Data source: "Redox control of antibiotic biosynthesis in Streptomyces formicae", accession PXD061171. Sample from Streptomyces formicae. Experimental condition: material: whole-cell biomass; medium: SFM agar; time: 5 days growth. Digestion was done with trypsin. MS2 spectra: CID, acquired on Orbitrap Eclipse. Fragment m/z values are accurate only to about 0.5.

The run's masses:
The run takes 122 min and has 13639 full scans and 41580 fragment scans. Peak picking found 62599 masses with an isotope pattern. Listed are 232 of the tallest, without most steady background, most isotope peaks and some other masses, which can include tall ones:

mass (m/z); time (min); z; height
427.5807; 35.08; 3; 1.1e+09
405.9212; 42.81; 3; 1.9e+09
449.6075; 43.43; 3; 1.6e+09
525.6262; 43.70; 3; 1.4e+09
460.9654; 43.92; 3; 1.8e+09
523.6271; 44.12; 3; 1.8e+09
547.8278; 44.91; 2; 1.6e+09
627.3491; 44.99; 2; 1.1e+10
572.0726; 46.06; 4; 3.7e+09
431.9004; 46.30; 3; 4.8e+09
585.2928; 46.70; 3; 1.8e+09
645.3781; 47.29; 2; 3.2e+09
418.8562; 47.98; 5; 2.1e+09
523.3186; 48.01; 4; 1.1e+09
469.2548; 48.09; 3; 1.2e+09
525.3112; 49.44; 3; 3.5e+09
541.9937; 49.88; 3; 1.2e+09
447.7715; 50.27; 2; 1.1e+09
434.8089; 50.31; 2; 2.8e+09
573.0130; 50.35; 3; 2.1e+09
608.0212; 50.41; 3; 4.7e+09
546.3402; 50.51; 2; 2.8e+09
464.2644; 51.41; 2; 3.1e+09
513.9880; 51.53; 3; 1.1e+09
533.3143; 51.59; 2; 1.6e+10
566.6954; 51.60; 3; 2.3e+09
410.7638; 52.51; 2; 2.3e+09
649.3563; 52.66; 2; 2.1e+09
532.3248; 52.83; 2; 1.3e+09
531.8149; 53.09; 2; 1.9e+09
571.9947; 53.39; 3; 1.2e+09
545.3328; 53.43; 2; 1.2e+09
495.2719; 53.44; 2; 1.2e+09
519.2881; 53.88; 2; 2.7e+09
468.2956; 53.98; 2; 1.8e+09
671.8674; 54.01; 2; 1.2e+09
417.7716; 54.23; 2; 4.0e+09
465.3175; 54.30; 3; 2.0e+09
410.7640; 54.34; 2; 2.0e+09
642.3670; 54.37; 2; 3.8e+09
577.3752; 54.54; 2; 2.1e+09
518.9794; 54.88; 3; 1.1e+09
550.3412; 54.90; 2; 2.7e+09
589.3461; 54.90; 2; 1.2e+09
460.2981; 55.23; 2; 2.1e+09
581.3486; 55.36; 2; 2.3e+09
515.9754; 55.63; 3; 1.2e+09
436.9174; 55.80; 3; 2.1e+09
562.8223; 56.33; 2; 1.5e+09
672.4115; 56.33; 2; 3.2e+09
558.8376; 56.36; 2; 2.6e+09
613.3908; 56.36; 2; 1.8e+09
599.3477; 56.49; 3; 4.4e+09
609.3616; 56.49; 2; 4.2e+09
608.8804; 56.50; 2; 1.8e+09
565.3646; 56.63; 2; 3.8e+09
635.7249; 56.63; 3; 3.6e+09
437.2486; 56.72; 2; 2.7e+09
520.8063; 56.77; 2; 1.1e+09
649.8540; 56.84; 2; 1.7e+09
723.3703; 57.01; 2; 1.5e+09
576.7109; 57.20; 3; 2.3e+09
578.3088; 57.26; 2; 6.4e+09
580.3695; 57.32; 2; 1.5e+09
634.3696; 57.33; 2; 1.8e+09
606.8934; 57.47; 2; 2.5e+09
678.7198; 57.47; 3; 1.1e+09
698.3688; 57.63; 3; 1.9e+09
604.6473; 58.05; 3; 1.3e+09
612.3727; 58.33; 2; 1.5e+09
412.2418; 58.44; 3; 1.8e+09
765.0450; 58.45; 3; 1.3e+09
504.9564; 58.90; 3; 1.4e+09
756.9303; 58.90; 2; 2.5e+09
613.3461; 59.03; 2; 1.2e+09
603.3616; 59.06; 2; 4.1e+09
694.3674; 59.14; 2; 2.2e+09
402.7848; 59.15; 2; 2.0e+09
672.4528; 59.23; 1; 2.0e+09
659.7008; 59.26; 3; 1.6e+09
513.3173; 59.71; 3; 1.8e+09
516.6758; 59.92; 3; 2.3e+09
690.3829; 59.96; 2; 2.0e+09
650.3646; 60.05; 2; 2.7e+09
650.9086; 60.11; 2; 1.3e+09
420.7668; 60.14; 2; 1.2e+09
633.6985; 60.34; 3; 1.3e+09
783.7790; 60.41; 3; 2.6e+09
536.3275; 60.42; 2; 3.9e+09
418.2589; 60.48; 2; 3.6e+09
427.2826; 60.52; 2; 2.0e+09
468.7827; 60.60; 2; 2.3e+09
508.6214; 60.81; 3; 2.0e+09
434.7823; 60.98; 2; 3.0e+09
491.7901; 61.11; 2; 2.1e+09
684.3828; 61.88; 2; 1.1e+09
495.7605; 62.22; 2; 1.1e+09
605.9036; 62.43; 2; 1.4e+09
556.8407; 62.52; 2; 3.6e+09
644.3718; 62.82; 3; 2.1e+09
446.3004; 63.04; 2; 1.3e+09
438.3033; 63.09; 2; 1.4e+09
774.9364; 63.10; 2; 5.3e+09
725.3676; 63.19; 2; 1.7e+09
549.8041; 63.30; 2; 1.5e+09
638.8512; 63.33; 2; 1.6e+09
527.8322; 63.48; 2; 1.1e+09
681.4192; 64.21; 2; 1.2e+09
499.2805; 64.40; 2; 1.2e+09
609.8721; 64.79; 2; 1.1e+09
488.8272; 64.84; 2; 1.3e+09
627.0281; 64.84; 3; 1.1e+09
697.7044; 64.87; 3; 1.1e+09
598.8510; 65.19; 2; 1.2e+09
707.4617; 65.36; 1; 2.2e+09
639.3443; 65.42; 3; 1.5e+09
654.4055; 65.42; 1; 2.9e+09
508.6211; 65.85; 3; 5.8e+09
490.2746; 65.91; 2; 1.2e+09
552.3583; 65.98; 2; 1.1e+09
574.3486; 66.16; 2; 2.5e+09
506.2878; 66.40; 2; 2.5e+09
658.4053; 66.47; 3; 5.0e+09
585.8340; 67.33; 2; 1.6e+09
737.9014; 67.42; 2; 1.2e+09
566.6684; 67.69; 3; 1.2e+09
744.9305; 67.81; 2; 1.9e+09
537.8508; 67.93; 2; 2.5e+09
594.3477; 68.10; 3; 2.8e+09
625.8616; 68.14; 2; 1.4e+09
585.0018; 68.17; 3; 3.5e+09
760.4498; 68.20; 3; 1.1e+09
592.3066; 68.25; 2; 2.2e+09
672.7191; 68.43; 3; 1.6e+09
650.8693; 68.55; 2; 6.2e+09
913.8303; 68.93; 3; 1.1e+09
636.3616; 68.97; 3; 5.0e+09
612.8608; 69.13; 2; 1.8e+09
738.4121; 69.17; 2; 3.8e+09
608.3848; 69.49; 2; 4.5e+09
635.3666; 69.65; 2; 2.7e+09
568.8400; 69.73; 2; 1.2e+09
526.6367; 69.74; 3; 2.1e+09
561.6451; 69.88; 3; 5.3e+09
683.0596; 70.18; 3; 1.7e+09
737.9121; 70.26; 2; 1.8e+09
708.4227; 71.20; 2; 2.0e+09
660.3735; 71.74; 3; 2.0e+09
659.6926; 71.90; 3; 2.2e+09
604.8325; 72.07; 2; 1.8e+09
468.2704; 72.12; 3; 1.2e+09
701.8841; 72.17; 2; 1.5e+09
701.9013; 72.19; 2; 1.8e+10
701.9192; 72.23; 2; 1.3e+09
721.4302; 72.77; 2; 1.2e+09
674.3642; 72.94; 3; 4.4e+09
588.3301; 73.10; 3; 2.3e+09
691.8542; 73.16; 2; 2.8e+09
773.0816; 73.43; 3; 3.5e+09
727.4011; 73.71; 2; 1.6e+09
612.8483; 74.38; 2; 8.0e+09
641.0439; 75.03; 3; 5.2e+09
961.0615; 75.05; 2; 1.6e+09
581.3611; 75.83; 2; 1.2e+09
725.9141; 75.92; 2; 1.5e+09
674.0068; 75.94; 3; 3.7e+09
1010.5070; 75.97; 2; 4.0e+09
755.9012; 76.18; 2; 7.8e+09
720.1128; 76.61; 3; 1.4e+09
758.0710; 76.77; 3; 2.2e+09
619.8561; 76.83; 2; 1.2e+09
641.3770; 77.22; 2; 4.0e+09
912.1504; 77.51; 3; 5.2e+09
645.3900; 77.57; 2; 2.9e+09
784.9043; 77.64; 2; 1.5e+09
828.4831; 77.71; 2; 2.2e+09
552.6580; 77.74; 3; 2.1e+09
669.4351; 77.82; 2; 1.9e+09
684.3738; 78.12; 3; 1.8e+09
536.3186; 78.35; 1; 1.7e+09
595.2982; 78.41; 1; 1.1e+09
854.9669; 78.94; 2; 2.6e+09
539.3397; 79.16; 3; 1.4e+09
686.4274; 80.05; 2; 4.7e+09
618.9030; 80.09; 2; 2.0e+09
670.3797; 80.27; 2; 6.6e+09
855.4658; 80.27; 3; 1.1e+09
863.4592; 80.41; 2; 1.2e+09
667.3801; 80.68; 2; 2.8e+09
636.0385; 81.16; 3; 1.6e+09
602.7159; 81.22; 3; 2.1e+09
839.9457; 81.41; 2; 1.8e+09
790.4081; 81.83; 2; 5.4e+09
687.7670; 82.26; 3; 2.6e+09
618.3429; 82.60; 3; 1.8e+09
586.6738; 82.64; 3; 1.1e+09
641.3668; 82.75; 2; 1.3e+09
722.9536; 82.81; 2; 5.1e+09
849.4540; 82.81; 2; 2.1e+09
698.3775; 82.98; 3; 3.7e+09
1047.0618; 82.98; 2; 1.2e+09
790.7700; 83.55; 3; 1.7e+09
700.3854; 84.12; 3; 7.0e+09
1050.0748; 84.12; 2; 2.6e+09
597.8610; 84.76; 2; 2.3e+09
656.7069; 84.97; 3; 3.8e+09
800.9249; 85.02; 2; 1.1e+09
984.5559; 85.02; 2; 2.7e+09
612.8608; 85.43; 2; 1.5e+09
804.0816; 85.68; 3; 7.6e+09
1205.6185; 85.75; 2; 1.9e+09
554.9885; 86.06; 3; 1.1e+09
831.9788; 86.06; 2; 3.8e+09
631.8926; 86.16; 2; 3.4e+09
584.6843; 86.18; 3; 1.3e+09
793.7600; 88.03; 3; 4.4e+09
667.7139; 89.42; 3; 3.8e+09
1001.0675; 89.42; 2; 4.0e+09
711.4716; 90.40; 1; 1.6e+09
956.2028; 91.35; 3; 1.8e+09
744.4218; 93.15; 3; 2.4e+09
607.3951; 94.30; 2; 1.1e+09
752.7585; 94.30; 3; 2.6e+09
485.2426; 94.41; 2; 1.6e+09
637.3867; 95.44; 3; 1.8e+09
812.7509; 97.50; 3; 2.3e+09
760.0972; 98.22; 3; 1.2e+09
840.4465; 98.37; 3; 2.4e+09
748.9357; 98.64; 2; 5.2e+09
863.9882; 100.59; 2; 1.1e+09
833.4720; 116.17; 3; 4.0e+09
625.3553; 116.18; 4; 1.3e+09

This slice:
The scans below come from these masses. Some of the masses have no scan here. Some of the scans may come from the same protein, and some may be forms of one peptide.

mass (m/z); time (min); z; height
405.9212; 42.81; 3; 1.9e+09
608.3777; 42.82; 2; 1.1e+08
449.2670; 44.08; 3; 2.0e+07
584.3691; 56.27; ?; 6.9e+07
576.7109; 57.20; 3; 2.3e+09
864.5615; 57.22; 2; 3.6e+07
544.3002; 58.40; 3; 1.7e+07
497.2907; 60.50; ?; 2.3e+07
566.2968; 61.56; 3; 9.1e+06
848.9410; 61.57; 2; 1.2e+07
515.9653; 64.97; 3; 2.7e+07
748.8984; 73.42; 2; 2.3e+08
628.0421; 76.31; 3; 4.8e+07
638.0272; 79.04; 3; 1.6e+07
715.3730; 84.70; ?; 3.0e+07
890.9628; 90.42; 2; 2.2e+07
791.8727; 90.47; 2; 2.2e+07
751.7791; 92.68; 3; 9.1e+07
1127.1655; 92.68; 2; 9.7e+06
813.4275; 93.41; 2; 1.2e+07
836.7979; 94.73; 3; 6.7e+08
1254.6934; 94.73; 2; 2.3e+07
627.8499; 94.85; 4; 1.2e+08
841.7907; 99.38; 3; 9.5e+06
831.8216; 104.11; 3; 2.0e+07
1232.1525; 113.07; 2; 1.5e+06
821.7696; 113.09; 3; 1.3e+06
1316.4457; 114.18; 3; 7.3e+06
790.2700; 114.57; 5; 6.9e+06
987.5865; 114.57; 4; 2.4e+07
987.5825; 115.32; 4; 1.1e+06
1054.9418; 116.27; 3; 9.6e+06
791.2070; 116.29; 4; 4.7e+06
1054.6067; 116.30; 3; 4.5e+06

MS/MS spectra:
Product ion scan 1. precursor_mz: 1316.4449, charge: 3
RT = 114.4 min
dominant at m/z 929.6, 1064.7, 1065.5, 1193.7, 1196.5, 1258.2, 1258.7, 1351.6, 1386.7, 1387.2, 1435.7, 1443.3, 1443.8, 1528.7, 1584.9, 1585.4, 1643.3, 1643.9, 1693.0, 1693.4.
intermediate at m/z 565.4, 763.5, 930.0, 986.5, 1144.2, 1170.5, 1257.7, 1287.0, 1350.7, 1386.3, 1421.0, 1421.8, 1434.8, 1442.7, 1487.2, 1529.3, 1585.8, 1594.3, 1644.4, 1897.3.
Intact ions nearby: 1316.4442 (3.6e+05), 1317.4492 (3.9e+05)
Proposed sequence: (+304.21)-VIQANASK(+304.21)PLLIIAEDVEGEALSTLVVNK(+304.21)
Estimated confidence: 90%
Competing matches: none
From: Chaperonin GroEL (groEL, A0A291QDT9)
Annotated peaks: 565.4: y2; 763.5: y4; 929.6: b12(2+); 1064.7: y7; 1257.7: b18(2+); 1350.7: b20(2+); 1386.3: b21(2+); 1421.0: b8; 1434.8: y11; 1442.7: b22(2+)

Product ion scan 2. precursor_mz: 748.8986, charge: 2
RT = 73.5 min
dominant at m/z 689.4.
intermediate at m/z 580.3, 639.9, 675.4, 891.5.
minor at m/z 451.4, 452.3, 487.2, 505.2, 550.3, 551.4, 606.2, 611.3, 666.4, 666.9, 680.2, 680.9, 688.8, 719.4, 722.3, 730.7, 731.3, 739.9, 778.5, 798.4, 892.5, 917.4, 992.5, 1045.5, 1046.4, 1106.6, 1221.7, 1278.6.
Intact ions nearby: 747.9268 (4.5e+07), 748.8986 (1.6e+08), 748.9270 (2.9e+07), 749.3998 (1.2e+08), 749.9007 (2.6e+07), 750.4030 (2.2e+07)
Proposed sequence: (+304.21)-FGAPTITNDGVT
Estimated confidence: 99%
Competing matches: none
From: Chaperonin GroEL (groEL, A0A291QDT9)
Annotated peaks: 452.3: b1; 487.2: y5-H2O; 580.3: b3; 606.2: y6; 739.9: precursor-H2O(2+); 891.5: b6; 892.5: b6 iso1; 917.4: y9; 992.5: b7; 1045.5: y11; 1046.4: y11 iso1; 1106.6: b8; 1278.6: b10

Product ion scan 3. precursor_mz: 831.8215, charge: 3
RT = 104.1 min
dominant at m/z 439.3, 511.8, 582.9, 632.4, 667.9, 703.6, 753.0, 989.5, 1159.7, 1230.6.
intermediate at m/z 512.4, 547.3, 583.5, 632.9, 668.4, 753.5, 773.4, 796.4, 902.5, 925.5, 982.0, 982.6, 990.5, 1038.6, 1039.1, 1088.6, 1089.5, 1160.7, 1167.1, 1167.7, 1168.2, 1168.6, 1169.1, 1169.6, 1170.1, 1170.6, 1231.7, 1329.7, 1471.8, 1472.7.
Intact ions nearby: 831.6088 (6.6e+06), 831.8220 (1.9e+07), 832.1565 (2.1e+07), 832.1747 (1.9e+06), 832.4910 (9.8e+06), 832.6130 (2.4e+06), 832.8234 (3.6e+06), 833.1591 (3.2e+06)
Proposed sequence: (+304.21)-K(+304.21)GIDAAVAAVSEELLATAR
Estimated confidence: 99%
Competing matches: none
From: Chaperonin GroEL (groEL, A0A291QDT9)
Annotated peaks: 511.8: b4(2+); 547.3: b5(2+); 582.9: b6(2+); 632.4: b7(2+); 667.9: b8(2+); 703.6: b9(2+); 753.0: b10(2+); 773.4: y7; 796.4: b11(2+); 902.5: y8; 925.5: b13(2+); 982.0: b14(2+); 989.5: y9; 990.5: y9 iso1; 1038.6: b15(2+); 1088.6: y10; 1089.5: y10 iso1; 1159.7: y11; 1160.7: y11 iso1; 1230.6: y12; 1231.7: y12 iso1; 1329.7: y13; 1471.8: y15; 1472.7: y15 iso1

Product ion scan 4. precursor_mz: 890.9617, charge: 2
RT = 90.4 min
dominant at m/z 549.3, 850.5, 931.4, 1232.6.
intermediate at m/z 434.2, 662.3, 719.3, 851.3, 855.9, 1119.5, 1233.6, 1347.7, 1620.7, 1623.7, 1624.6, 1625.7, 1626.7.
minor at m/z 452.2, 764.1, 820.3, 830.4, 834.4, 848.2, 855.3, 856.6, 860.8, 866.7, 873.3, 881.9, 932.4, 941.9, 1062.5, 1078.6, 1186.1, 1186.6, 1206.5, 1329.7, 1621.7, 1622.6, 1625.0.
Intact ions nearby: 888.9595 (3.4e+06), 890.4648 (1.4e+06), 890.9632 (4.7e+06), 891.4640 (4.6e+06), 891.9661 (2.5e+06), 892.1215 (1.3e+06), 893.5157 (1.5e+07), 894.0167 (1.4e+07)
Proposed sequence: (+304.21)-EDLGPDFQTWLR
Estimated confidence: 99%
Competing matches: none
From: UTP--glucose-1-phosphate uridylyltransferase (KY5_3383c, A0A291Q9L7)
Annotated peaks: 434.2: b1; 549.3: b2; 662.3: b3; 719.3: b4; 850.5: y6; 851.3: y6 iso1; 881.9: precursor-H2O(2+); 931.4: b6; 932.4: b6 iso1; 1062.5: y8; 1078.6: b7; 1119.5: y9; 1206.5: b8; 1232.6: y10; 1233.6: y10 iso1; 1329.7: y11-H2O; 1347.7: y11

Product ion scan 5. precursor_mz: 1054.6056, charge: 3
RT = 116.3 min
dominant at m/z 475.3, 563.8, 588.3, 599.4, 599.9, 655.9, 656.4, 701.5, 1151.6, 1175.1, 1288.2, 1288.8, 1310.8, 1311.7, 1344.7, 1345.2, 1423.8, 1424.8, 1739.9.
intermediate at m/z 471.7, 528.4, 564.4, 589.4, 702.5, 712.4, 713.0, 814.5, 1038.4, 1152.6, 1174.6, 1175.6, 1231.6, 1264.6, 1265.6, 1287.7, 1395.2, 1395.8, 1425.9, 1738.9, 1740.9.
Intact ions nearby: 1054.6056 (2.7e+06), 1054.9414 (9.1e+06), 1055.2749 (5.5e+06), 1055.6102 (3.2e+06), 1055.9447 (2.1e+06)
Proposed sequence: (+304.21)-APVAIDALAALLPAALEEDQALLLTQAR
Estimated confidence: 90%
Competing matches: none
From: Proline--tRNA ligase (proS, A0A291QGG4)
Annotated peaks: 471.7: b7(2+); 475.3: y4; 528.4: b8(2+); 563.8: b9(2+); 588.3: y5; 589.4: y5 iso1; 599.4: b10(2+); 655.9: b11(2+); 701.5: y6; 702.5: y6 iso1; 712.4: b12(2+); 814.5: y7; 1175.1: b21(2+); 1231.6: b22(2+); 1288.2: b23(2+); 1310.8: b11; 1311.7: b11 iso1; 1344.7: b24(2+); 1345.2: y26(2+); 1395.2: b25(2+); 1395.8: a12; 1423.8: b12; 1424.8: b12 iso1; 1738.9: y16

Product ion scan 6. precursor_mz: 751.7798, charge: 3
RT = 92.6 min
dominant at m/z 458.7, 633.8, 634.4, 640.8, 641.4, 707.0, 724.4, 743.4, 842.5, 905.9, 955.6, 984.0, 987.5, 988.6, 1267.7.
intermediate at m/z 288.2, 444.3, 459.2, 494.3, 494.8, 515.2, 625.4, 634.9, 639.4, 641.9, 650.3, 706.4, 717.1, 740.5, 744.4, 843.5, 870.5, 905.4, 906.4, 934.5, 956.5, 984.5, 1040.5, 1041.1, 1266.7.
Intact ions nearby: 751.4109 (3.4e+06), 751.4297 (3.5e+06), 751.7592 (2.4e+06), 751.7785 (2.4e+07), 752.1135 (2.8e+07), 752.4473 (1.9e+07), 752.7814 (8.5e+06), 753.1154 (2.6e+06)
Proposed sequence: (+304.21)-IAQELGAPTILVNNAGVLR
Estimated confidence: 90%
Competing matches: none
From: 3-oxoacyl-[acyl-carrier protein] reductase (KY5_1080c, A0A291Q3K5)
Annotated peaks: 288.2: y2; 444.3: y4; 494.3: b7(2+); 515.2: y5; 634.4: y12(2+); 640.8: b10-H2O(2+); 650.3: b10(2+); 706.4: b11(2+); 743.4: y7; 744.4: y7 iso1; 842.5: y8; 843.5: y8 iso1; 870.5: b14(2+); 905.9: b15(2+); 934.5: b16(2+); 955.6: y9; 956.5: y9 iso1; 984.0: b17(2+); 987.5: b7; 988.6: b7 iso1; 1040.5: b18(2+); 1266.7: y12

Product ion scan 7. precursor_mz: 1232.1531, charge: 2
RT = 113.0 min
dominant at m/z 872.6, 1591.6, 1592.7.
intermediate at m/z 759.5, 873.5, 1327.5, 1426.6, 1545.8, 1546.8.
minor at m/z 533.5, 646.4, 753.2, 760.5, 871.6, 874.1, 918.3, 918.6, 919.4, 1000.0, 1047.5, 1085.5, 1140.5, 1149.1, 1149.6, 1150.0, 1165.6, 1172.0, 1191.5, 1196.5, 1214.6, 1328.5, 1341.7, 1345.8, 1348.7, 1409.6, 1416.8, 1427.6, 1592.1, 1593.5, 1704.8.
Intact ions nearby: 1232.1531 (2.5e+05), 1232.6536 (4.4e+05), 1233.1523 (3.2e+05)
Proposed sequence: (+304.21)-VELLIPDFNAEPDQLAEVF
Estimated confidence: 90%
Competing matches: none
From: Lipoyl synthase (lipA, A0ABY3WSX5)
Annotated peaks: 533.5: b2; 646.4: b3; 759.5: b4; 760.5: b4 iso1; 872.6: b5; 873.5: b5 iso1; 918.6: y8; 919.4: y8 iso1; 1047.5: y9; 1214.6: y11-H2O; 1345.8: b9; 1416.8: b10; 1545.8: b11; 1546.8: b11 iso1; 1591.6: y14; 1704.8: y15

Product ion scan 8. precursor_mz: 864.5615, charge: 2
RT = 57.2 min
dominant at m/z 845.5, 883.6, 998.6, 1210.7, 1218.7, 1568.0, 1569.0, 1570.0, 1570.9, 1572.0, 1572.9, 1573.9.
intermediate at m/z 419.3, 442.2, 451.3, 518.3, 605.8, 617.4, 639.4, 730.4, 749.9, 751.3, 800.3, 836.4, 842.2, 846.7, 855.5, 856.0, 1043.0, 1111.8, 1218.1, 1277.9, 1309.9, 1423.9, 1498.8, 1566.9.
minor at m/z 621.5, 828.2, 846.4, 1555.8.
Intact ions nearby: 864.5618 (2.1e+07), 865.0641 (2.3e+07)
Proposed sequence: (+304.21)-NVVIDK(+304.21)K(+304.21)
Estimated confidence: 99%
Competing matches: none
From: Chaperonin GroEL (groEL, A0A291QDT9)
Annotated peaks: 419.3: b1; 451.3: y1; 518.3: b2; 605.8: y5(2+); 617.4: b3; 639.4: b6(2+); 730.4: b4; 845.5: b5; 846.4: b5 iso1; 855.5: precursor-H2O(2+); 883.6: y2; 998.6: y3; 1111.8: y4; 1210.7: y5; 1277.9: b6; 1309.9: y6

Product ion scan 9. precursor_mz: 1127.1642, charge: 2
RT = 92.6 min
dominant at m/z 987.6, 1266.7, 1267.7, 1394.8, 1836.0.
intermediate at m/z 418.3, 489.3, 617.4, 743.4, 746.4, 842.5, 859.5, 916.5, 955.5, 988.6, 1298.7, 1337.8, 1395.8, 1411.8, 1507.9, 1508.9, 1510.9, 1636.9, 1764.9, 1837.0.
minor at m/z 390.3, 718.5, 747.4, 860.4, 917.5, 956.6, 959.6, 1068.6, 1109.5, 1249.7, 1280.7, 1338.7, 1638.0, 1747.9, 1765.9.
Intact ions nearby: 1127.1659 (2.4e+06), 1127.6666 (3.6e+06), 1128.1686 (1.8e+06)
The same neutral mass as scan 6, at another charge and at about the same time. Shared peaks include scan 6's b7, y7, y9 and y12.
Proposed sequence: (+304.21)-IAQELGAPTILVNNAGVLR
Estimated confidence: 99%
Competing matches: none
From: 3-oxoacyl-[acyl-carrier protein] reductase (KY5_1080c, A0A291Q3K5)
Annotated peaks: 390.3: a1; 418.3: b1; 489.3: b2; 617.4: b3; 718.5: a4; 743.4: y7; 746.4: b4; 747.4: b4 iso1; 842.5: y8 or b5-NH3; 859.5: b5; 860.4: b5 iso1; 916.5: b6; 917.5: b6 iso1; 955.5: y9; 956.6: y9 iso1; 959.6: a7; 987.6: b7; 988.6: b7 iso1; 1068.6: y10; 1249.7: y12-NH3; 1266.7: y12; 1267.7: y12 iso1; 1280.7: b10-H2O; 1298.7: b10; 1337.8: y13; 1338.7: y13 iso1; 1394.8: y14; 1395.8: y14 iso1; 1411.8: b11; 1507.9: y15; 1508.9: y15 iso1; 1510.9: b12; 1636.9: y16; 1638.0: y16 iso1; 1747.9: y17-NH3; 1764.9: y17; 1765.9: y17 iso1; 1836.0: y18; 1837.0: y18 iso1

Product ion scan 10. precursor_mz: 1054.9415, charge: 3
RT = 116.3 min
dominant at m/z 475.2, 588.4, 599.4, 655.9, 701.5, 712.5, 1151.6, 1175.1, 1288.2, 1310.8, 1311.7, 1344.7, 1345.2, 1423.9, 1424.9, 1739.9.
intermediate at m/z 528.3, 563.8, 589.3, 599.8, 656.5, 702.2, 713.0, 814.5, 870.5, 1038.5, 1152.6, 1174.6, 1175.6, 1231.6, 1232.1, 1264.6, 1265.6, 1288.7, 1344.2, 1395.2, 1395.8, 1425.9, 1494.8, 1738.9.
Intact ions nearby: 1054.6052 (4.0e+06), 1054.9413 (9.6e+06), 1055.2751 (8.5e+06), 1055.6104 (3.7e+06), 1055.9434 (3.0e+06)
Proposed sequence: (+304.21)-APVAIDALAALLPAALEEDQ(+0.98)ALLLTQAR
Estimated confidence: 45%
Competing matches: (+304.21)-APVAIDALAALLPAALEEDQALLLTQAR with an M+1 precursor (prob. 10%)
The extra dalton could be deamidation or an isotope peak.
From: Proline--tRNA ligase (proS, A0A291QGG4), if the peptide is right
Annotated peaks (top candidate): 475.2: y4; 528.3: b8(2+); 588.4: y5; 589.3: y5 iso1; 599.4: b10(2+); 655.9: b11(2+); 701.5: y6; 712.5: b12(2+); 814.5: y7; 870.5: y16(2+); 1175.1: b21(2+); 1232.1: b22(2+); 1288.2: b23(2+); 1310.8: b11; 1311.7: b11 iso1; 1344.7: b24(2+); 1395.2: b25(2+); 1423.9: b12; 1424.9: b12 iso1; 1494.8: b27(2+); 1739.9: y16

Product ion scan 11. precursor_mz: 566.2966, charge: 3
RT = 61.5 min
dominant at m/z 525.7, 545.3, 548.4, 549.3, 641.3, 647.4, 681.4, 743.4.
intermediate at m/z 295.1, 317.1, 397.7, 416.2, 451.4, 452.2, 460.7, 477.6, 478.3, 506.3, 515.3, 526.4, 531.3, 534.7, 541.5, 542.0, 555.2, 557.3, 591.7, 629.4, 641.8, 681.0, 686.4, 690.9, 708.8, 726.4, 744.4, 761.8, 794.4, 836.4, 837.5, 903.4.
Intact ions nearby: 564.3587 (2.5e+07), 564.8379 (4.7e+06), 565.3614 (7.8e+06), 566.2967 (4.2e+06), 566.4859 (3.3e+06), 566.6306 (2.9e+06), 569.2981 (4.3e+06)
Proposed sequence: (+304.21)-GDAVFC(+57.02)GGGGVVAAR
Estimated confidence: 99%
Competing matches: none
From: Putative serine/threonine protein kinase (KY5_4518c, A0A291QDE7)
Annotated peaks: 317.1: y3; 416.2: y4; 506.3: b7(2+); 515.3: y5; 525.7: y11(2+); 534.7: b8(2+); 548.4: b3; 591.7: b10(2+); 629.4: y7 or b4-H2O; 641.3: b11(2+); 647.4: b4; 686.4: y8; 690.9: b12(2+); 726.4: b13(2+) or y9-NH3; 743.4: y9; 744.4: y9 iso1; 794.4: b5; 903.4: y10

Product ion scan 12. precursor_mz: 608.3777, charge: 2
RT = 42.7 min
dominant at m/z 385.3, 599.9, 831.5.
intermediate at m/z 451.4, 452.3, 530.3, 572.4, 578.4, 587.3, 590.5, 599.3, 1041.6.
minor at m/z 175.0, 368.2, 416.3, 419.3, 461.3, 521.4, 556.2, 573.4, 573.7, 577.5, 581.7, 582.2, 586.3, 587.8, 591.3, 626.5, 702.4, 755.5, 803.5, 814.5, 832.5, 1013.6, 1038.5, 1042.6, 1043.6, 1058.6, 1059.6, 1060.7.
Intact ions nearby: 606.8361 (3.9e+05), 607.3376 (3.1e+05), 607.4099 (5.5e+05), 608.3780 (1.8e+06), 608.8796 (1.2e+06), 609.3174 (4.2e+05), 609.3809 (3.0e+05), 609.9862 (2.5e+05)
Proposed sequence: (+304.21)-RAAVEPLR
Estimated confidence: 85%
Competing matches: none
From: Chaperonin GroEL (groEL, A0A291QDT9)
Annotated peaks: 175.0: y1; 368.2: y3-NH3; 385.3: y3; 416.3: b5(2+); 461.3: b1; 521.4: b7(2+); 586.3: b3-NH3; 599.3: precursor-H2O(2+); 702.4: b4; 755.5: y7; 803.5: a5; 814.5: b5-NH3; 831.5: b5; 832.5: b5 iso1; 1013.6: a7; 1041.6: b7; 1042.6: b7 iso1

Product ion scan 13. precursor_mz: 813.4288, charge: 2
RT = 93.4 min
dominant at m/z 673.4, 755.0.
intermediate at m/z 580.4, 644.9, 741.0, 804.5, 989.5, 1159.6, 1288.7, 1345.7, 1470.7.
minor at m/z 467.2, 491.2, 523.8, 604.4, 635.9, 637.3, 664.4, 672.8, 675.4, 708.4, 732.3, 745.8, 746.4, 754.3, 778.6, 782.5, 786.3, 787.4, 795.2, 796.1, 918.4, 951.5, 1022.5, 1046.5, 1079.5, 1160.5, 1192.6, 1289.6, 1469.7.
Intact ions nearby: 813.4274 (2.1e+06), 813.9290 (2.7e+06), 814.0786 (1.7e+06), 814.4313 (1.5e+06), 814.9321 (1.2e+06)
Proposed sequence: (+304.21)-WIAENAGLEGYV
Estimated confidence: 99%
Competing matches: none
From: Chaperonin GroEL (groEL, A0A291QDT9)
Annotated peaks: 467.2: y4; 491.2: b1; 580.4: y5; 604.4: b2; 637.3: y6; 675.4: b3; 708.4: y7; 787.4: b4-NH3; 804.5: b4; 918.4: b5; 951.5: y9; 989.5: b6; 1022.5: y10; 1046.5: b7; 1159.6: b8; 1160.5: b8 iso1; 1288.7: b9; 1289.6: b9 iso1; 1345.7: b10

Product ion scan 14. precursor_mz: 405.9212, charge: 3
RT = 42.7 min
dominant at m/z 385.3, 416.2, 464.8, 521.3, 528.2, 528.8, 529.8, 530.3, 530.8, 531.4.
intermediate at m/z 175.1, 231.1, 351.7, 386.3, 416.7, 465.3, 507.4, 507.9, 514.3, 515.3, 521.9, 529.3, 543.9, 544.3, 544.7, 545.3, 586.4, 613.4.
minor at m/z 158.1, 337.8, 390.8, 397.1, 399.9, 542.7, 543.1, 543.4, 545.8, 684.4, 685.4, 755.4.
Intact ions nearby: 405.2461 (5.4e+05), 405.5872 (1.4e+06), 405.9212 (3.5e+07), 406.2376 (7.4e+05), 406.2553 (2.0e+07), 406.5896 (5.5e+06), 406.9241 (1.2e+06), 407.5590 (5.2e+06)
Same neutral mass as scan 12, at another charge and at about the same time. Shared peaks include scan 12's b5(2+), b7(2+), y1, y3 and y7.
Proposed sequence: (+304.21)-RAAVEPLR
Estimated confidence: 99%
Competing matches: none
From: Chaperonin GroEL (groEL, A0A291QDT9)
Annotated peaks: 158.1: y1-NH3; 175.1: y1; 231.1: b1(2+); 351.7: b4(2+); 385.3: y3; 386.3: y3 iso1; 416.2: b5(2+); 464.8: b6(2+); 514.3: y4; 521.3: b7(2+); 586.4: b3-NH3; 613.4: y5; 684.4: y6; 685.4: b4-NH3; 755.4: y7

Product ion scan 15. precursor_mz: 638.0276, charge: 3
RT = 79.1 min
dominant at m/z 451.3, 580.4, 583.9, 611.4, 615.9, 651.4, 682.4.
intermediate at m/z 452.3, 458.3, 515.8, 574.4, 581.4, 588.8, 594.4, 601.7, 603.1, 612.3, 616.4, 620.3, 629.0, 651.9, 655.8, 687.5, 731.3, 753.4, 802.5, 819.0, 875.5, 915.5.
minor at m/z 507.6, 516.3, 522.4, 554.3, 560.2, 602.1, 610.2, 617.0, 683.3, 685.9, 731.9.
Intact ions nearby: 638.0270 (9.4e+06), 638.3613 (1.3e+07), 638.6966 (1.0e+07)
Proposed sequence: (+304.21)-VAVIDLDEAAC(+57.02)K(+304.21)
Estimated confidence: 50%
Competing matches: (+304.21)-VAVLDLDEAAC(+57.02)K(+304.21) (prob. 50%)
I/L variants: identical fragment masses.
From: 3-oxoacyl-[acyl-carrier protein] reductase (KY5_1080c, A0A291Q3K5)
Annotated peaks (top candidate): 451.3: y1; 452.3: y1 iso1; 458.3: b6(2+); 515.8: b7(2+); 574.4: b3; 580.4: b8(2+); 611.4: y2; 612.3: y2 iso1; 615.9: b9(2+); 651.4: b10(2+); 682.4: y3; 683.3: y3 iso1; 687.5: b4; 731.3: b11(2+); 753.4: y4; 802.5: b5; 915.5: b6

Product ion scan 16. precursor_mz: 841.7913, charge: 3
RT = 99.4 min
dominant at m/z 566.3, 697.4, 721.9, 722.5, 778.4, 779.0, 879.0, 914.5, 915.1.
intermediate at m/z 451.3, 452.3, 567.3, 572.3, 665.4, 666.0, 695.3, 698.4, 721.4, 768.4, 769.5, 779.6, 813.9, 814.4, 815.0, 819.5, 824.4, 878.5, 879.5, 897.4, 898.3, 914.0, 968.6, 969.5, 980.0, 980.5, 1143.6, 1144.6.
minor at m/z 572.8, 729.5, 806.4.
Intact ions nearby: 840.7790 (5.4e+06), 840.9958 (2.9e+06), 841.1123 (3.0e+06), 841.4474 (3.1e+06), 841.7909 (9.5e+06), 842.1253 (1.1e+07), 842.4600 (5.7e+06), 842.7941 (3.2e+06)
Proposed sequence: (+304.21)-LSAQDPQVGELIAEAMDK(+304.21)
Estimated confidence: 90%
Competing matches: none
From: Chaperonin GroEL (groEL, A0A291QDT9)
Annotated peaks: 451.3: y1; 452.3: y1 iso1; 566.3: y2; 567.3: y2 iso1; 572.8: b8(2+); 665.4: b10(2+); 697.4: y3; 698.4: y3 iso1; 721.9: b11(2+); 768.4: y4; 769.5: y4 iso1; 778.4: b12(2+); 814.4: b13(2+); 819.5: b5; 879.0: b14(2+); 897.4: y5; 898.3: y5 iso1; 914.5: b15(2+); 968.6: y6; 969.5: y6 iso1; 980.0: b16(2+); 1143.6: b8; 1144.6: b8 iso1

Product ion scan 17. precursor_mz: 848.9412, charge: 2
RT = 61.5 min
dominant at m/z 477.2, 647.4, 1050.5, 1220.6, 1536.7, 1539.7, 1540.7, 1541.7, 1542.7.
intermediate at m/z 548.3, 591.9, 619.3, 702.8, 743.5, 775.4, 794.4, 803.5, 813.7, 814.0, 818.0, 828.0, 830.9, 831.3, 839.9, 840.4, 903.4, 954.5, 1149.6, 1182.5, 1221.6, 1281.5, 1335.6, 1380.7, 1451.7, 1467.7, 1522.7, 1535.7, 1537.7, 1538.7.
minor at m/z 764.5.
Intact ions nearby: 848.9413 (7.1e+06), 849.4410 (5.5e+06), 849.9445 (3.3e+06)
Same neutral mass as scan 11, in a different charge state and at about the same time. The peaks in common include scan 11's b3, b4, b5, y9 and y10.
Proposed sequence: (+304.21)-GDAVFC(+57.02)GGGGVVAAR
Estimated confidence: 99%
Competing matches: none
From: Putative serine/threonine protein kinase (KY5_4518c, A0A291QDE7)
Annotated peaks: 477.2: b2; 548.3: b3; 619.3: a4; 647.4: b4; 743.5: y9; 794.4: b5; 839.9: precursor-H2O(2+); 903.4: y10; 954.5: b6; 1050.5: y11; 1149.6: y12; 1182.5: b10; 1220.6: y13; 1221.6: y13 iso1; 1281.5: b11; 1335.6: y14; 1380.7: b12; 1451.7: b13; 1522.7: b14

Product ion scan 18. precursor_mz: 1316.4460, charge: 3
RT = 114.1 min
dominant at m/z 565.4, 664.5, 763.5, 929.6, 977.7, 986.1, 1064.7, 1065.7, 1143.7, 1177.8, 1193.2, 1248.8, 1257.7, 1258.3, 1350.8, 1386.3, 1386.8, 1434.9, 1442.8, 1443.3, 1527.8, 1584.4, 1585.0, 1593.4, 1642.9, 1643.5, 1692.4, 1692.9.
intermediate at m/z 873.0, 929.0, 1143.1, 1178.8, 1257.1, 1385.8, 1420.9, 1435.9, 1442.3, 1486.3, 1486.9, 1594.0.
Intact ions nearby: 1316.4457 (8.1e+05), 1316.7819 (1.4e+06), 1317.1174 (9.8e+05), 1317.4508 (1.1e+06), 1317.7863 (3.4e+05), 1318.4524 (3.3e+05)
The same precursor as scan 1 and at about the same time. Shared peaks include that scan's b18(2+), b20(2+), b21(2+), b22(2+), y2, y4, y7 and y11.
Proposed sequence: (+304.21)-VIQANASK(+304.21)PLLIIAEDVEGEALSTLVVNK(+304.21)
Estimated confidence: 99%
Competing matches: none
From: Chaperonin GroEL (groEL, A0A291QDT9)
Annotated peaks: 565.4: y2; 664.5: y3; 763.5: y4; 873.0: b11(2+); 929.6: b12(2+); 977.7: y6; 986.1: b13(2+); 1064.7: y7; 1065.7: y7 iso1; 1143.1: b16(2+); 1177.8: y8; 1178.8: y8 iso1; 1193.2: b17(2+); 1248.8: y9; 1257.7: b18(2+); 1350.8: b20(2+); 1386.3: b21(2+); 1420.9: b8; 1434.9: y11; 1435.9: y11 iso1; 1442.8: b22(2+); 1486.3: b23(2+); 1593.4: b25(2+); 1642.9: b26(2+); 1692.4: b27(2+)

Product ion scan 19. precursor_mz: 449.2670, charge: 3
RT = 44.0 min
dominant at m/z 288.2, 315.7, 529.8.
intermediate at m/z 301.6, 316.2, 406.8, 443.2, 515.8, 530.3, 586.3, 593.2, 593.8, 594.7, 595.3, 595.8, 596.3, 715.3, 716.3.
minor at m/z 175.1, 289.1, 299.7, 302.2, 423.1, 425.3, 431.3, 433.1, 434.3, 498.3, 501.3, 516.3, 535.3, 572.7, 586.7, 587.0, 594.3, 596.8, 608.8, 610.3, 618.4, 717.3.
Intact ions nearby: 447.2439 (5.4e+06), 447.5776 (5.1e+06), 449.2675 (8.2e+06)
Proposed sequence: (+304.21)-RGPIGGSELR
Estimated confidence: 90%
Competing matches: none
From: Putative serine/threonine protein kinase (KY5_4518c, A0A291QDE7)
Annotated peaks: 175.1: y1; 288.2: y2; 501.3: b2-NH3; 529.8: b8(2+); 586.3: b9(2+); 618.4: y6

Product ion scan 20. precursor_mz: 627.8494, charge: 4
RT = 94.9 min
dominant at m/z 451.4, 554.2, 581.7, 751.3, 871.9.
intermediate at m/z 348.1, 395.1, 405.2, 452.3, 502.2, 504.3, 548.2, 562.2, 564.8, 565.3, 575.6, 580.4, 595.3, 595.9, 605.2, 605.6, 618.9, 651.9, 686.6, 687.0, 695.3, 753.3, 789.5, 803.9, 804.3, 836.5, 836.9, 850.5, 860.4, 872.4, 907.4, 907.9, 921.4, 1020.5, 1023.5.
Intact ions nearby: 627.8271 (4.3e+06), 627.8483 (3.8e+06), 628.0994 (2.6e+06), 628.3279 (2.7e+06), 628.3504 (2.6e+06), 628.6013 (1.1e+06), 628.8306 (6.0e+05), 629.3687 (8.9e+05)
Proposed sequence: (+304.21)-GGEIQLTDALQQLAADEK(+304.21)
Estimated confidence: 90%
Competing matches: none
From: UTP--glucose-1-phosphate uridylyltransferase (KY5_3383c, A0A291Q9L7)
Annotated peaks: 451.4: y1; 452.3: y1 iso1; 548.2: b3; 580.4: y2; 595.3: b9(2+); 695.3: y3; 753.3: y11(2+); 789.5: b5; 803.9: y12(2+); 836.5: b13(2+); 860.4: y13(2+); 871.9: b14(2+); 907.4: b15(2+)

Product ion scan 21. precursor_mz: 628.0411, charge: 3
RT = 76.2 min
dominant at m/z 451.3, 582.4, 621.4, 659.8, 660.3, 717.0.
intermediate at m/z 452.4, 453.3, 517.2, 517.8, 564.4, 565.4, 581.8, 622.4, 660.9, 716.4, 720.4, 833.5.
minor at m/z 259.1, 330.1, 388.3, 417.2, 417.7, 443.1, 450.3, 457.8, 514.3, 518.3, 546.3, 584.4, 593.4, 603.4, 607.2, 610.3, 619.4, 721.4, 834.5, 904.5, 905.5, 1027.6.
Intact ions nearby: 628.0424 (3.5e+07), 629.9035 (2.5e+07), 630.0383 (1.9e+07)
Proposed sequence: (+304.21)-TGGTVIAEEVGLK(+304.21)
Estimated confidence: 99%
Competing matches: none
From: Chaperonin GroEL (groEL, A0A291QDT9)
Annotated peaks: 417.2: b6(2+); 451.3: y1; 452.4: y1 iso1; 517.2: b8(2+); 546.3: y2-H2O; 564.4: y2; 565.4: y2 iso1; 581.8: y8(2+) or b9(2+); 621.4: y3; 622.4: y3 iso1; 660.3: b11(2+); 716.4: b12(2+); 720.4: y4 or b5; 833.5: b6; 904.5: b7; 905.5: b7 iso1

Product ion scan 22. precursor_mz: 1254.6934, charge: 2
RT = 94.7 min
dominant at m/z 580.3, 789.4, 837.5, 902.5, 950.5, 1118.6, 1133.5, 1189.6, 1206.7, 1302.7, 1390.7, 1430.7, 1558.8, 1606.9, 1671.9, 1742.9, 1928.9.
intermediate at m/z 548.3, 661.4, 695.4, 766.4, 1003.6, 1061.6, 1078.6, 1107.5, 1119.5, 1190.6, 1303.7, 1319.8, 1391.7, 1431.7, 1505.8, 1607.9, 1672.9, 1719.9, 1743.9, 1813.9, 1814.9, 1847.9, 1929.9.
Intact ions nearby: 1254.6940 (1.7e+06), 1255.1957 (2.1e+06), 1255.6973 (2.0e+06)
Same neutral mass as scan 20, at another charge and at about the same time. Recurring here: scan 20's b3, b5, y2 and y3.
Proposed sequence: (+304.21)-GGEIQLTDALQQLAADEK(+304.21)
Estimated confidence: 99%
Competing matches: none
From: UTP--glucose-1-phosphate uridylyltransferase (KY5_3383c, A0A291Q9L7)
Annotated peaks: 548.3: b3; 580.3: y2; 661.4: b4; 695.4: y3; 766.4: y4; 789.4: b5; 837.5: y5; 902.5: b6; 950.5: y6; 1003.6: b7; 1061.6: y7-NH3; 1078.6: y7; 1118.6: b8; 1119.5: b8 iso1; 1189.6: b9; 1190.6: b9 iso1; 1206.7: y8; 1302.7: b10; 1303.7: b10 iso1; 1319.8: y9; 1390.7: y10; 1391.7: y10 iso1; 1430.7: b11; 1431.7: b11 iso1; 1505.8: y11; 1558.8: b12; 1606.9: y12; 1607.9: y12 iso1; 1671.9: b13; 1672.9: b13 iso1; 1719.9: y13; 1742.9: b14; 1743.9: b14 iso1; 1813.9: b15; 1814.9: b15 iso1; 1847.9: y14; 1928.9: b16; 1929.9: b16 iso1

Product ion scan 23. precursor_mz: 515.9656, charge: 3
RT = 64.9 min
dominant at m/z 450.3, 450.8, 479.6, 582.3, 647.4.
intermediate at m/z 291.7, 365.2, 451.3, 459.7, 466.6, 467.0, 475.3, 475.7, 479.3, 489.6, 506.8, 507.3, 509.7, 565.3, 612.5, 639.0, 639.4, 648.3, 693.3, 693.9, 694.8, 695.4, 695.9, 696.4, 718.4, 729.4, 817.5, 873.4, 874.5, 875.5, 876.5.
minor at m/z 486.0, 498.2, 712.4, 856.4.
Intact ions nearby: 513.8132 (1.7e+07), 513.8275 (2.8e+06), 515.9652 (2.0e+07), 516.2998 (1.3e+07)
Proposed sequence: (+304.21)-NLDAVFPGRPR
Estimated confidence: 98%
Competing matches: none
From: Phosphomethylpyrimidine synthase (thiC, A0A291QBE6)
Annotated peaks: 291.7: y5(2+); 365.2: y6(2+); 450.3: y8(2+); 582.3: y5; 647.4: b3; 648.3: b3 iso1; 712.4: y6-NH3; 718.4: b4; 729.4: y6; 817.5: b5

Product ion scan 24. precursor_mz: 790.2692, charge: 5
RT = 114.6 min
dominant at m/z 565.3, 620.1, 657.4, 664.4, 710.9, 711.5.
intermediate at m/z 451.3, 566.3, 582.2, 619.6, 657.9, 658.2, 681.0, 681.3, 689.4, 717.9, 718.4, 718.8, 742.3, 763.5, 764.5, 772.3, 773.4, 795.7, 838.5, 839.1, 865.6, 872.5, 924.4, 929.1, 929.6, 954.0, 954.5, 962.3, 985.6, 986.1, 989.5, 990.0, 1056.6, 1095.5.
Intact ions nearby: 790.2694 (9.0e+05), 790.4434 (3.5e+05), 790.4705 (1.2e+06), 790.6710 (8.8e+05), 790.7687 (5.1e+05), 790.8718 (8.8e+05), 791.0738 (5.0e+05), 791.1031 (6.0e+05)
Same neutral mass as scan 1, at another charge and at about the same time. Recurring here: scan 1's b12(2+), y2 and y4.
Proposed sequence: (+304.21)-VIQANASK(+304.21)PLLIIAEDVEGEALSTLVVNK(+304.21)
Estimated confidence: 90%
Competing matches: none
From: Chaperonin GroEL (groEL, A0A291QDT9)
Annotated peaks: 451.3: y1; 565.3: y2; 566.3: y2 iso1; 664.4: y3; 689.4: y10(2+); 710.9: b8(2+); 717.9: y11(2+); 763.5: y4; 764.5: y4 iso1; 872.5: b11(2+); 929.1: b12(2+); 954.0: y15(2+); 985.6: b13(2+); 989.5: y16(2+)

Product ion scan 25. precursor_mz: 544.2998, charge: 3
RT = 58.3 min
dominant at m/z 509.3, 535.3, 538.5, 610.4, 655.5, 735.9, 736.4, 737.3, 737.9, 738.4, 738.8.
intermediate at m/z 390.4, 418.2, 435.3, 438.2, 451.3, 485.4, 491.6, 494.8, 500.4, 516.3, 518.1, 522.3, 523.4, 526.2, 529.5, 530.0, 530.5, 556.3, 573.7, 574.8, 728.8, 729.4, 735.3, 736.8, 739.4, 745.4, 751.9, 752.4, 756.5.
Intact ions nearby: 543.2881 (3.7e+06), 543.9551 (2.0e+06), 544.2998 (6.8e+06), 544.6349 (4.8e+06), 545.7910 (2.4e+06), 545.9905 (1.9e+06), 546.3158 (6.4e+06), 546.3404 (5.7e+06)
Proposed sequence: (+304.21)-VGREETVAYFR
Estimated confidence: 98%
Competing matches: none
From: Pyridoxine/pyridoxamine 5'-phosphate oxidase (pdxH, A0A291QA67)
Annotated peaks: 438.2: b5(2+); 485.4: y3; 556.3: y4; 573.7: b8(2+); 655.5: b9(2+) or y5; 728.8: b10(2+); 756.5: y6

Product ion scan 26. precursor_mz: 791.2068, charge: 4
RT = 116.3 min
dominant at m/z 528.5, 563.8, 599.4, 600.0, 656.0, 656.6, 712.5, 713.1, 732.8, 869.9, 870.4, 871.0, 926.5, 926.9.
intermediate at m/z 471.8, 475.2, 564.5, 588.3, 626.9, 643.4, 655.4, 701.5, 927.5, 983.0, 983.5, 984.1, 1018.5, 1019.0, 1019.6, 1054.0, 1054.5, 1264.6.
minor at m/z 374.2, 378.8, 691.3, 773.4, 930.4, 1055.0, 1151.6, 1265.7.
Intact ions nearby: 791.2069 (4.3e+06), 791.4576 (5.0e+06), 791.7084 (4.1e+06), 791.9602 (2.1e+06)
Same neutral mass as scan 5, at another charge and at about the same time. The peaks in common include scan 5's b7(2+), b8(2+), y4, y5 and y6.
Proposed sequence: (+304.21)-APVAIDALAALLPAALEEDQALLLTQAR
Estimated confidence: 90%
Competing matches: none
From: Proline--tRNA ligase (proS, A0A291QGG4)
Annotated peaks: 374.2: y3; 378.8: b5(2+); 471.8: b7(2+); 475.2: y4; 528.5: b8(2+); 588.3: y5; 643.4: b4; 701.5: y6; 870.4: y16(2+); 926.9: y17(2+); 983.5: y18(2+); 1019.0: y19(2+); 1054.5: y20(2+)

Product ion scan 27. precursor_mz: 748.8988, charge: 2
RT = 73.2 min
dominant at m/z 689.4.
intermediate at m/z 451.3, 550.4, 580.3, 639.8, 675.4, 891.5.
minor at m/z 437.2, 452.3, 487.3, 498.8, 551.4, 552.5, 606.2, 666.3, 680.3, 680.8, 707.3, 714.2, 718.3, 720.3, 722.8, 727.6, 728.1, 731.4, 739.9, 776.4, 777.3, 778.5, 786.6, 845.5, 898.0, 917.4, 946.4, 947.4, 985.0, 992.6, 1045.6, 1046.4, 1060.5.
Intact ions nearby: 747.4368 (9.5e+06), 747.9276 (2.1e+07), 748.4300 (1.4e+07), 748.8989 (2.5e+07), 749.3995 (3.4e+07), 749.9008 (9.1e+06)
Same precursor as scan 2 and at about the same time. The peaks in common include scan 2's b1, b3, b6, b7, y6 and y11.
Proposed sequence: (+304.21)-FGAPTITNDGVT
Estimated confidence: 85%
Competing matches: none
From: Chaperonin GroEL (groEL, A0A291QDT9)
Annotated peaks: 452.3: b1; 487.3: y5-H2O; 580.3: b3; 606.2: y6; 739.9: precursor-H2O(2+); 778.5: b5; 891.5: b6; 992.6: b7; 1045.6: y11

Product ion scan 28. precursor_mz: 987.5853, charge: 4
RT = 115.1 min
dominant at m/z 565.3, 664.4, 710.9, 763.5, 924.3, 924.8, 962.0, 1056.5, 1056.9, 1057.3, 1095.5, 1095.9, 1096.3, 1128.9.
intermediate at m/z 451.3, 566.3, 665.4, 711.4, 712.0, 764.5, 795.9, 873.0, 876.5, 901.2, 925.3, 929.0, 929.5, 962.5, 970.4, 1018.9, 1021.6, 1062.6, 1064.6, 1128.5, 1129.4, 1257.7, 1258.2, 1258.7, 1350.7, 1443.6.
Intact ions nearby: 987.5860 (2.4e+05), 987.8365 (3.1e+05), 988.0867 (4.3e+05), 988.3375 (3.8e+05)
Same neutral mass as scan 1, at another charge. Recurring here: that scan's b12(2+), b18(2+), b20(2+), y2, y4 and y7.
Proposed sequence: (+304.21)-VIQANASK(+304.21)PLLIIAEDVEGEALSTLVVNK(+304.21)
Estimated confidence: 90%
Competing matches: none
From: Chaperonin GroEL (groEL, A0A291QDT9)
Annotated peaks: 451.3: y1; 565.3: y2; 566.3: y2 iso1; 664.4: y3; 665.4: y3 iso1; 710.9: b8(2+); 763.5: y4; 764.5: y4 iso1; 873.0: b11(2+); 876.5: y5; 929.5: b12(2+); 970.4: b7-H2O; 1021.6: b14(2+); 1064.6: y7; 1257.7: b18(2+); 1350.7: b20(2+)

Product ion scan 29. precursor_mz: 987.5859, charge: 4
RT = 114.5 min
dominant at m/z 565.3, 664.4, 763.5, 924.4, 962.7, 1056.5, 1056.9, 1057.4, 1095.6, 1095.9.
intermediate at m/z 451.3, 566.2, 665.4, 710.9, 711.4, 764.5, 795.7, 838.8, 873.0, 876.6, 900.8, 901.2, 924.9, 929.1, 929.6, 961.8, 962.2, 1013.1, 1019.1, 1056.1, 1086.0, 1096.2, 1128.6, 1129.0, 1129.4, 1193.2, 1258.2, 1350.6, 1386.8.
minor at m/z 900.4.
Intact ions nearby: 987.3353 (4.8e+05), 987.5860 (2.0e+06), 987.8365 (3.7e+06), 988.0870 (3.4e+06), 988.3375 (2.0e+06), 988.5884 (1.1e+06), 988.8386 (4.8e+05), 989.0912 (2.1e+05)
Same neutral mass as scan 1, in a different charge state and at about the same time. The peaks in common include that scan's b12(2+), b20(2+), y2 and y4.
Proposed sequence: (+304.21)-VIQANASK(+304.21)PLLIIAEDVEGEALSTLVVNK(+304.21)
Estimated confidence: 90%
Competing matches: none
From: Chaperonin GroEL (groEL, A0A291QDT9)
Annotated peaks: 451.3: y1; 565.3: y2; 566.2: y2 iso1; 664.4: y3; 665.4: y3 iso1; 710.9: b8(2+); 763.5: y4; 764.5: y4 iso1; 873.0: b11(2+); 876.6: y5; 929.1: b12(2+); 1086.0: b15(2+); 1193.2: b17(2+); 1350.6: b20(2+)

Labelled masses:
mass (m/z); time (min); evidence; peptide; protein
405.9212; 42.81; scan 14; (+304.21)-RAAVEPLR; groEL
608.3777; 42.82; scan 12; (+304.21)-RAAVEPLR; groEL
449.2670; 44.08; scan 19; (+304.21)-RGPIGGSELR; Putative serine/threonine protein kinase (A0A291QDE7)
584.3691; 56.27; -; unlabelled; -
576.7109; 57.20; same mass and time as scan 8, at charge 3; (+304.21)-NVVIDK(+304.21)K(+304.21); groEL
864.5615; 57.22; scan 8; (+304.21)-NVVIDK(+304.21)K(+304.21); groEL
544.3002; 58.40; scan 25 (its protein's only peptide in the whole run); (+304.21)-VGREETVAYFR; pdxH (rests on one peptide)
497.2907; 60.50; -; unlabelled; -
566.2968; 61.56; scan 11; (+304.21)-GDAVFC(+57.02)GGGGVVAAR; Putative serine/threonine protein kinase (A0A291QDE7)
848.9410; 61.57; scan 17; (+304.21)-GDAVFC(+57.02)GGGGVVAAR; Putative serine/threonine protein kinase (A0A291QDE7)
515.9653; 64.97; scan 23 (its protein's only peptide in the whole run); (+304.21)-NLDAVFPGRPR; thiC (rests on one peptide)
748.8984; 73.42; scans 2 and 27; (+304.21)-FGAPTITNDGVT; groEL
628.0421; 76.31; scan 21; (+304.21)-TGGTVIAEEVGLK(+304.21); groEL
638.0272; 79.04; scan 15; (+304.21)-VAVIDLDEAAC(+57.02)K(+304.21) (I or L uncertain); 3-oxoacyl-[acyl-carrier protein] reductase (A0A291Q3K5)
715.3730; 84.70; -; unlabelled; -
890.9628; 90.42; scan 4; (+304.21)-EDLGPDFQTWLR; UTP--glucose-1-phosphate uridylyltransferase (A0A291Q9L7)
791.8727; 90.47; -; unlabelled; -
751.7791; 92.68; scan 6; (+304.21)-IAQELGAPTILVNNAGVLR; 3-oxoacyl-[acyl-carrier protein] reductase (A0A291Q3K5)
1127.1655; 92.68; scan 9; (+304.21)-IAQELGAPTILVNNAGVLR; 3-oxoacyl-[acyl-carrier protein] reductase (A0A291Q3K5)
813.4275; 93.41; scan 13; (+304.21)-WIAENAGLEGYV; groEL
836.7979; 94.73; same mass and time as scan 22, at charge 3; (+304.21)-GGEIQLTDALQQLAADEK(+304.21); UTP--glucose-1-phosphate uridylyltransferase (A0A291Q9L7)
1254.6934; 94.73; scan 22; (+304.21)-GGEIQLTDALQQLAADEK(+304.21); UTP--glucose-1-phosphate uridylyltransferase (A0A291Q9L7)
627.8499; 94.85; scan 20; (+304.21)-GGEIQLTDALQQLAADEK(+304.21); UTP--glucose-1-phosphate uridylyltransferase (A0A291Q9L7)
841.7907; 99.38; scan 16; (+304.21)-LSAQDPQVGELIAEAMDK(+304.21); groEL
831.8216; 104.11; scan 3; (+304.21)-K(+304.21)GIDAAVAAVSEELLATAR; groEL
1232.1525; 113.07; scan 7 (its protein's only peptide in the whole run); (+304.21)-VELLIPDFNAEPDQLAEVF; lipA (rests on one peptide)
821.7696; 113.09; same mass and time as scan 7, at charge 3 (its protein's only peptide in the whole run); (+304.21)-VELLIPDFNAEPDQLAEVF; lipA (rests on one peptide)
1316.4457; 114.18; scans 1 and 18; (+304.21)-VIQANASK(+304.21)PLLIIAEDVEGEALSTLVVNK(+304.21); groEL
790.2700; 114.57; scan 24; (+304.21)-VIQANASK(+304.21)PLLIIAEDVEGEALSTLVVNK(+304.21); groEL
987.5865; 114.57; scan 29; (+304.21)-VIQANASK(+304.21)PLLIIAEDVEGEALSTLVVNK(+304.21); groEL
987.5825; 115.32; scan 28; (+304.21)-VIQANASK(+304.21)PLLIIAEDVEGEALSTLVVNK(+304.21); groEL
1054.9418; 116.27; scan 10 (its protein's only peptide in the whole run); (+304.21)-APVAIDALAALLPAALEEDQ(+0.98)ALLLTQAR (only a guess); proS, if the peptide is right (rests on one peptide)
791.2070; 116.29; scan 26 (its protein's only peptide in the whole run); (+304.21)-APVAIDALAALLPAALEEDQALLLTQAR; proS (rests on one peptide)
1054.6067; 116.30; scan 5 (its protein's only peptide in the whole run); (+304.21)-APVAIDALAALLPAALEEDQALLLTQAR; proS (rests on one peptide)

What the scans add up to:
- Scans 1, 2, 3, 8, 12, 13, 14, 16, 18, 21, 24, 27, 28 and 29: 8 peptides of Chaperonin GroEL (groEL, A0A291QDT9). These scans cover residues 36-54, 117-135, 149-166, 238-266, 296-308 and 445-464 of its 542 residues.
- Scans 4, 20 and 22: 2 peptides of UTP--glucose-1-phosphate uridylyltransferase (KY5_3383c, A0A291Q9L7). These scans cover residues 234-251 and 286-297 of its 304 residues.
- Scans 6, 9 and 15: 2 peptides of 3-oxoacyl-[acyl-carrier protein] reductase (KY5_1080c, A0A291Q3K5). These scans cover residues 33-44 and 77-95 of its 253 residues.
- Scans 11, 17 and 19: 2 peptides of Putative serine/threonine protein kinase (KY5_4518c, A0A291QDE7). These scans cover residues 105-114 and 406-420 of its 755 residues.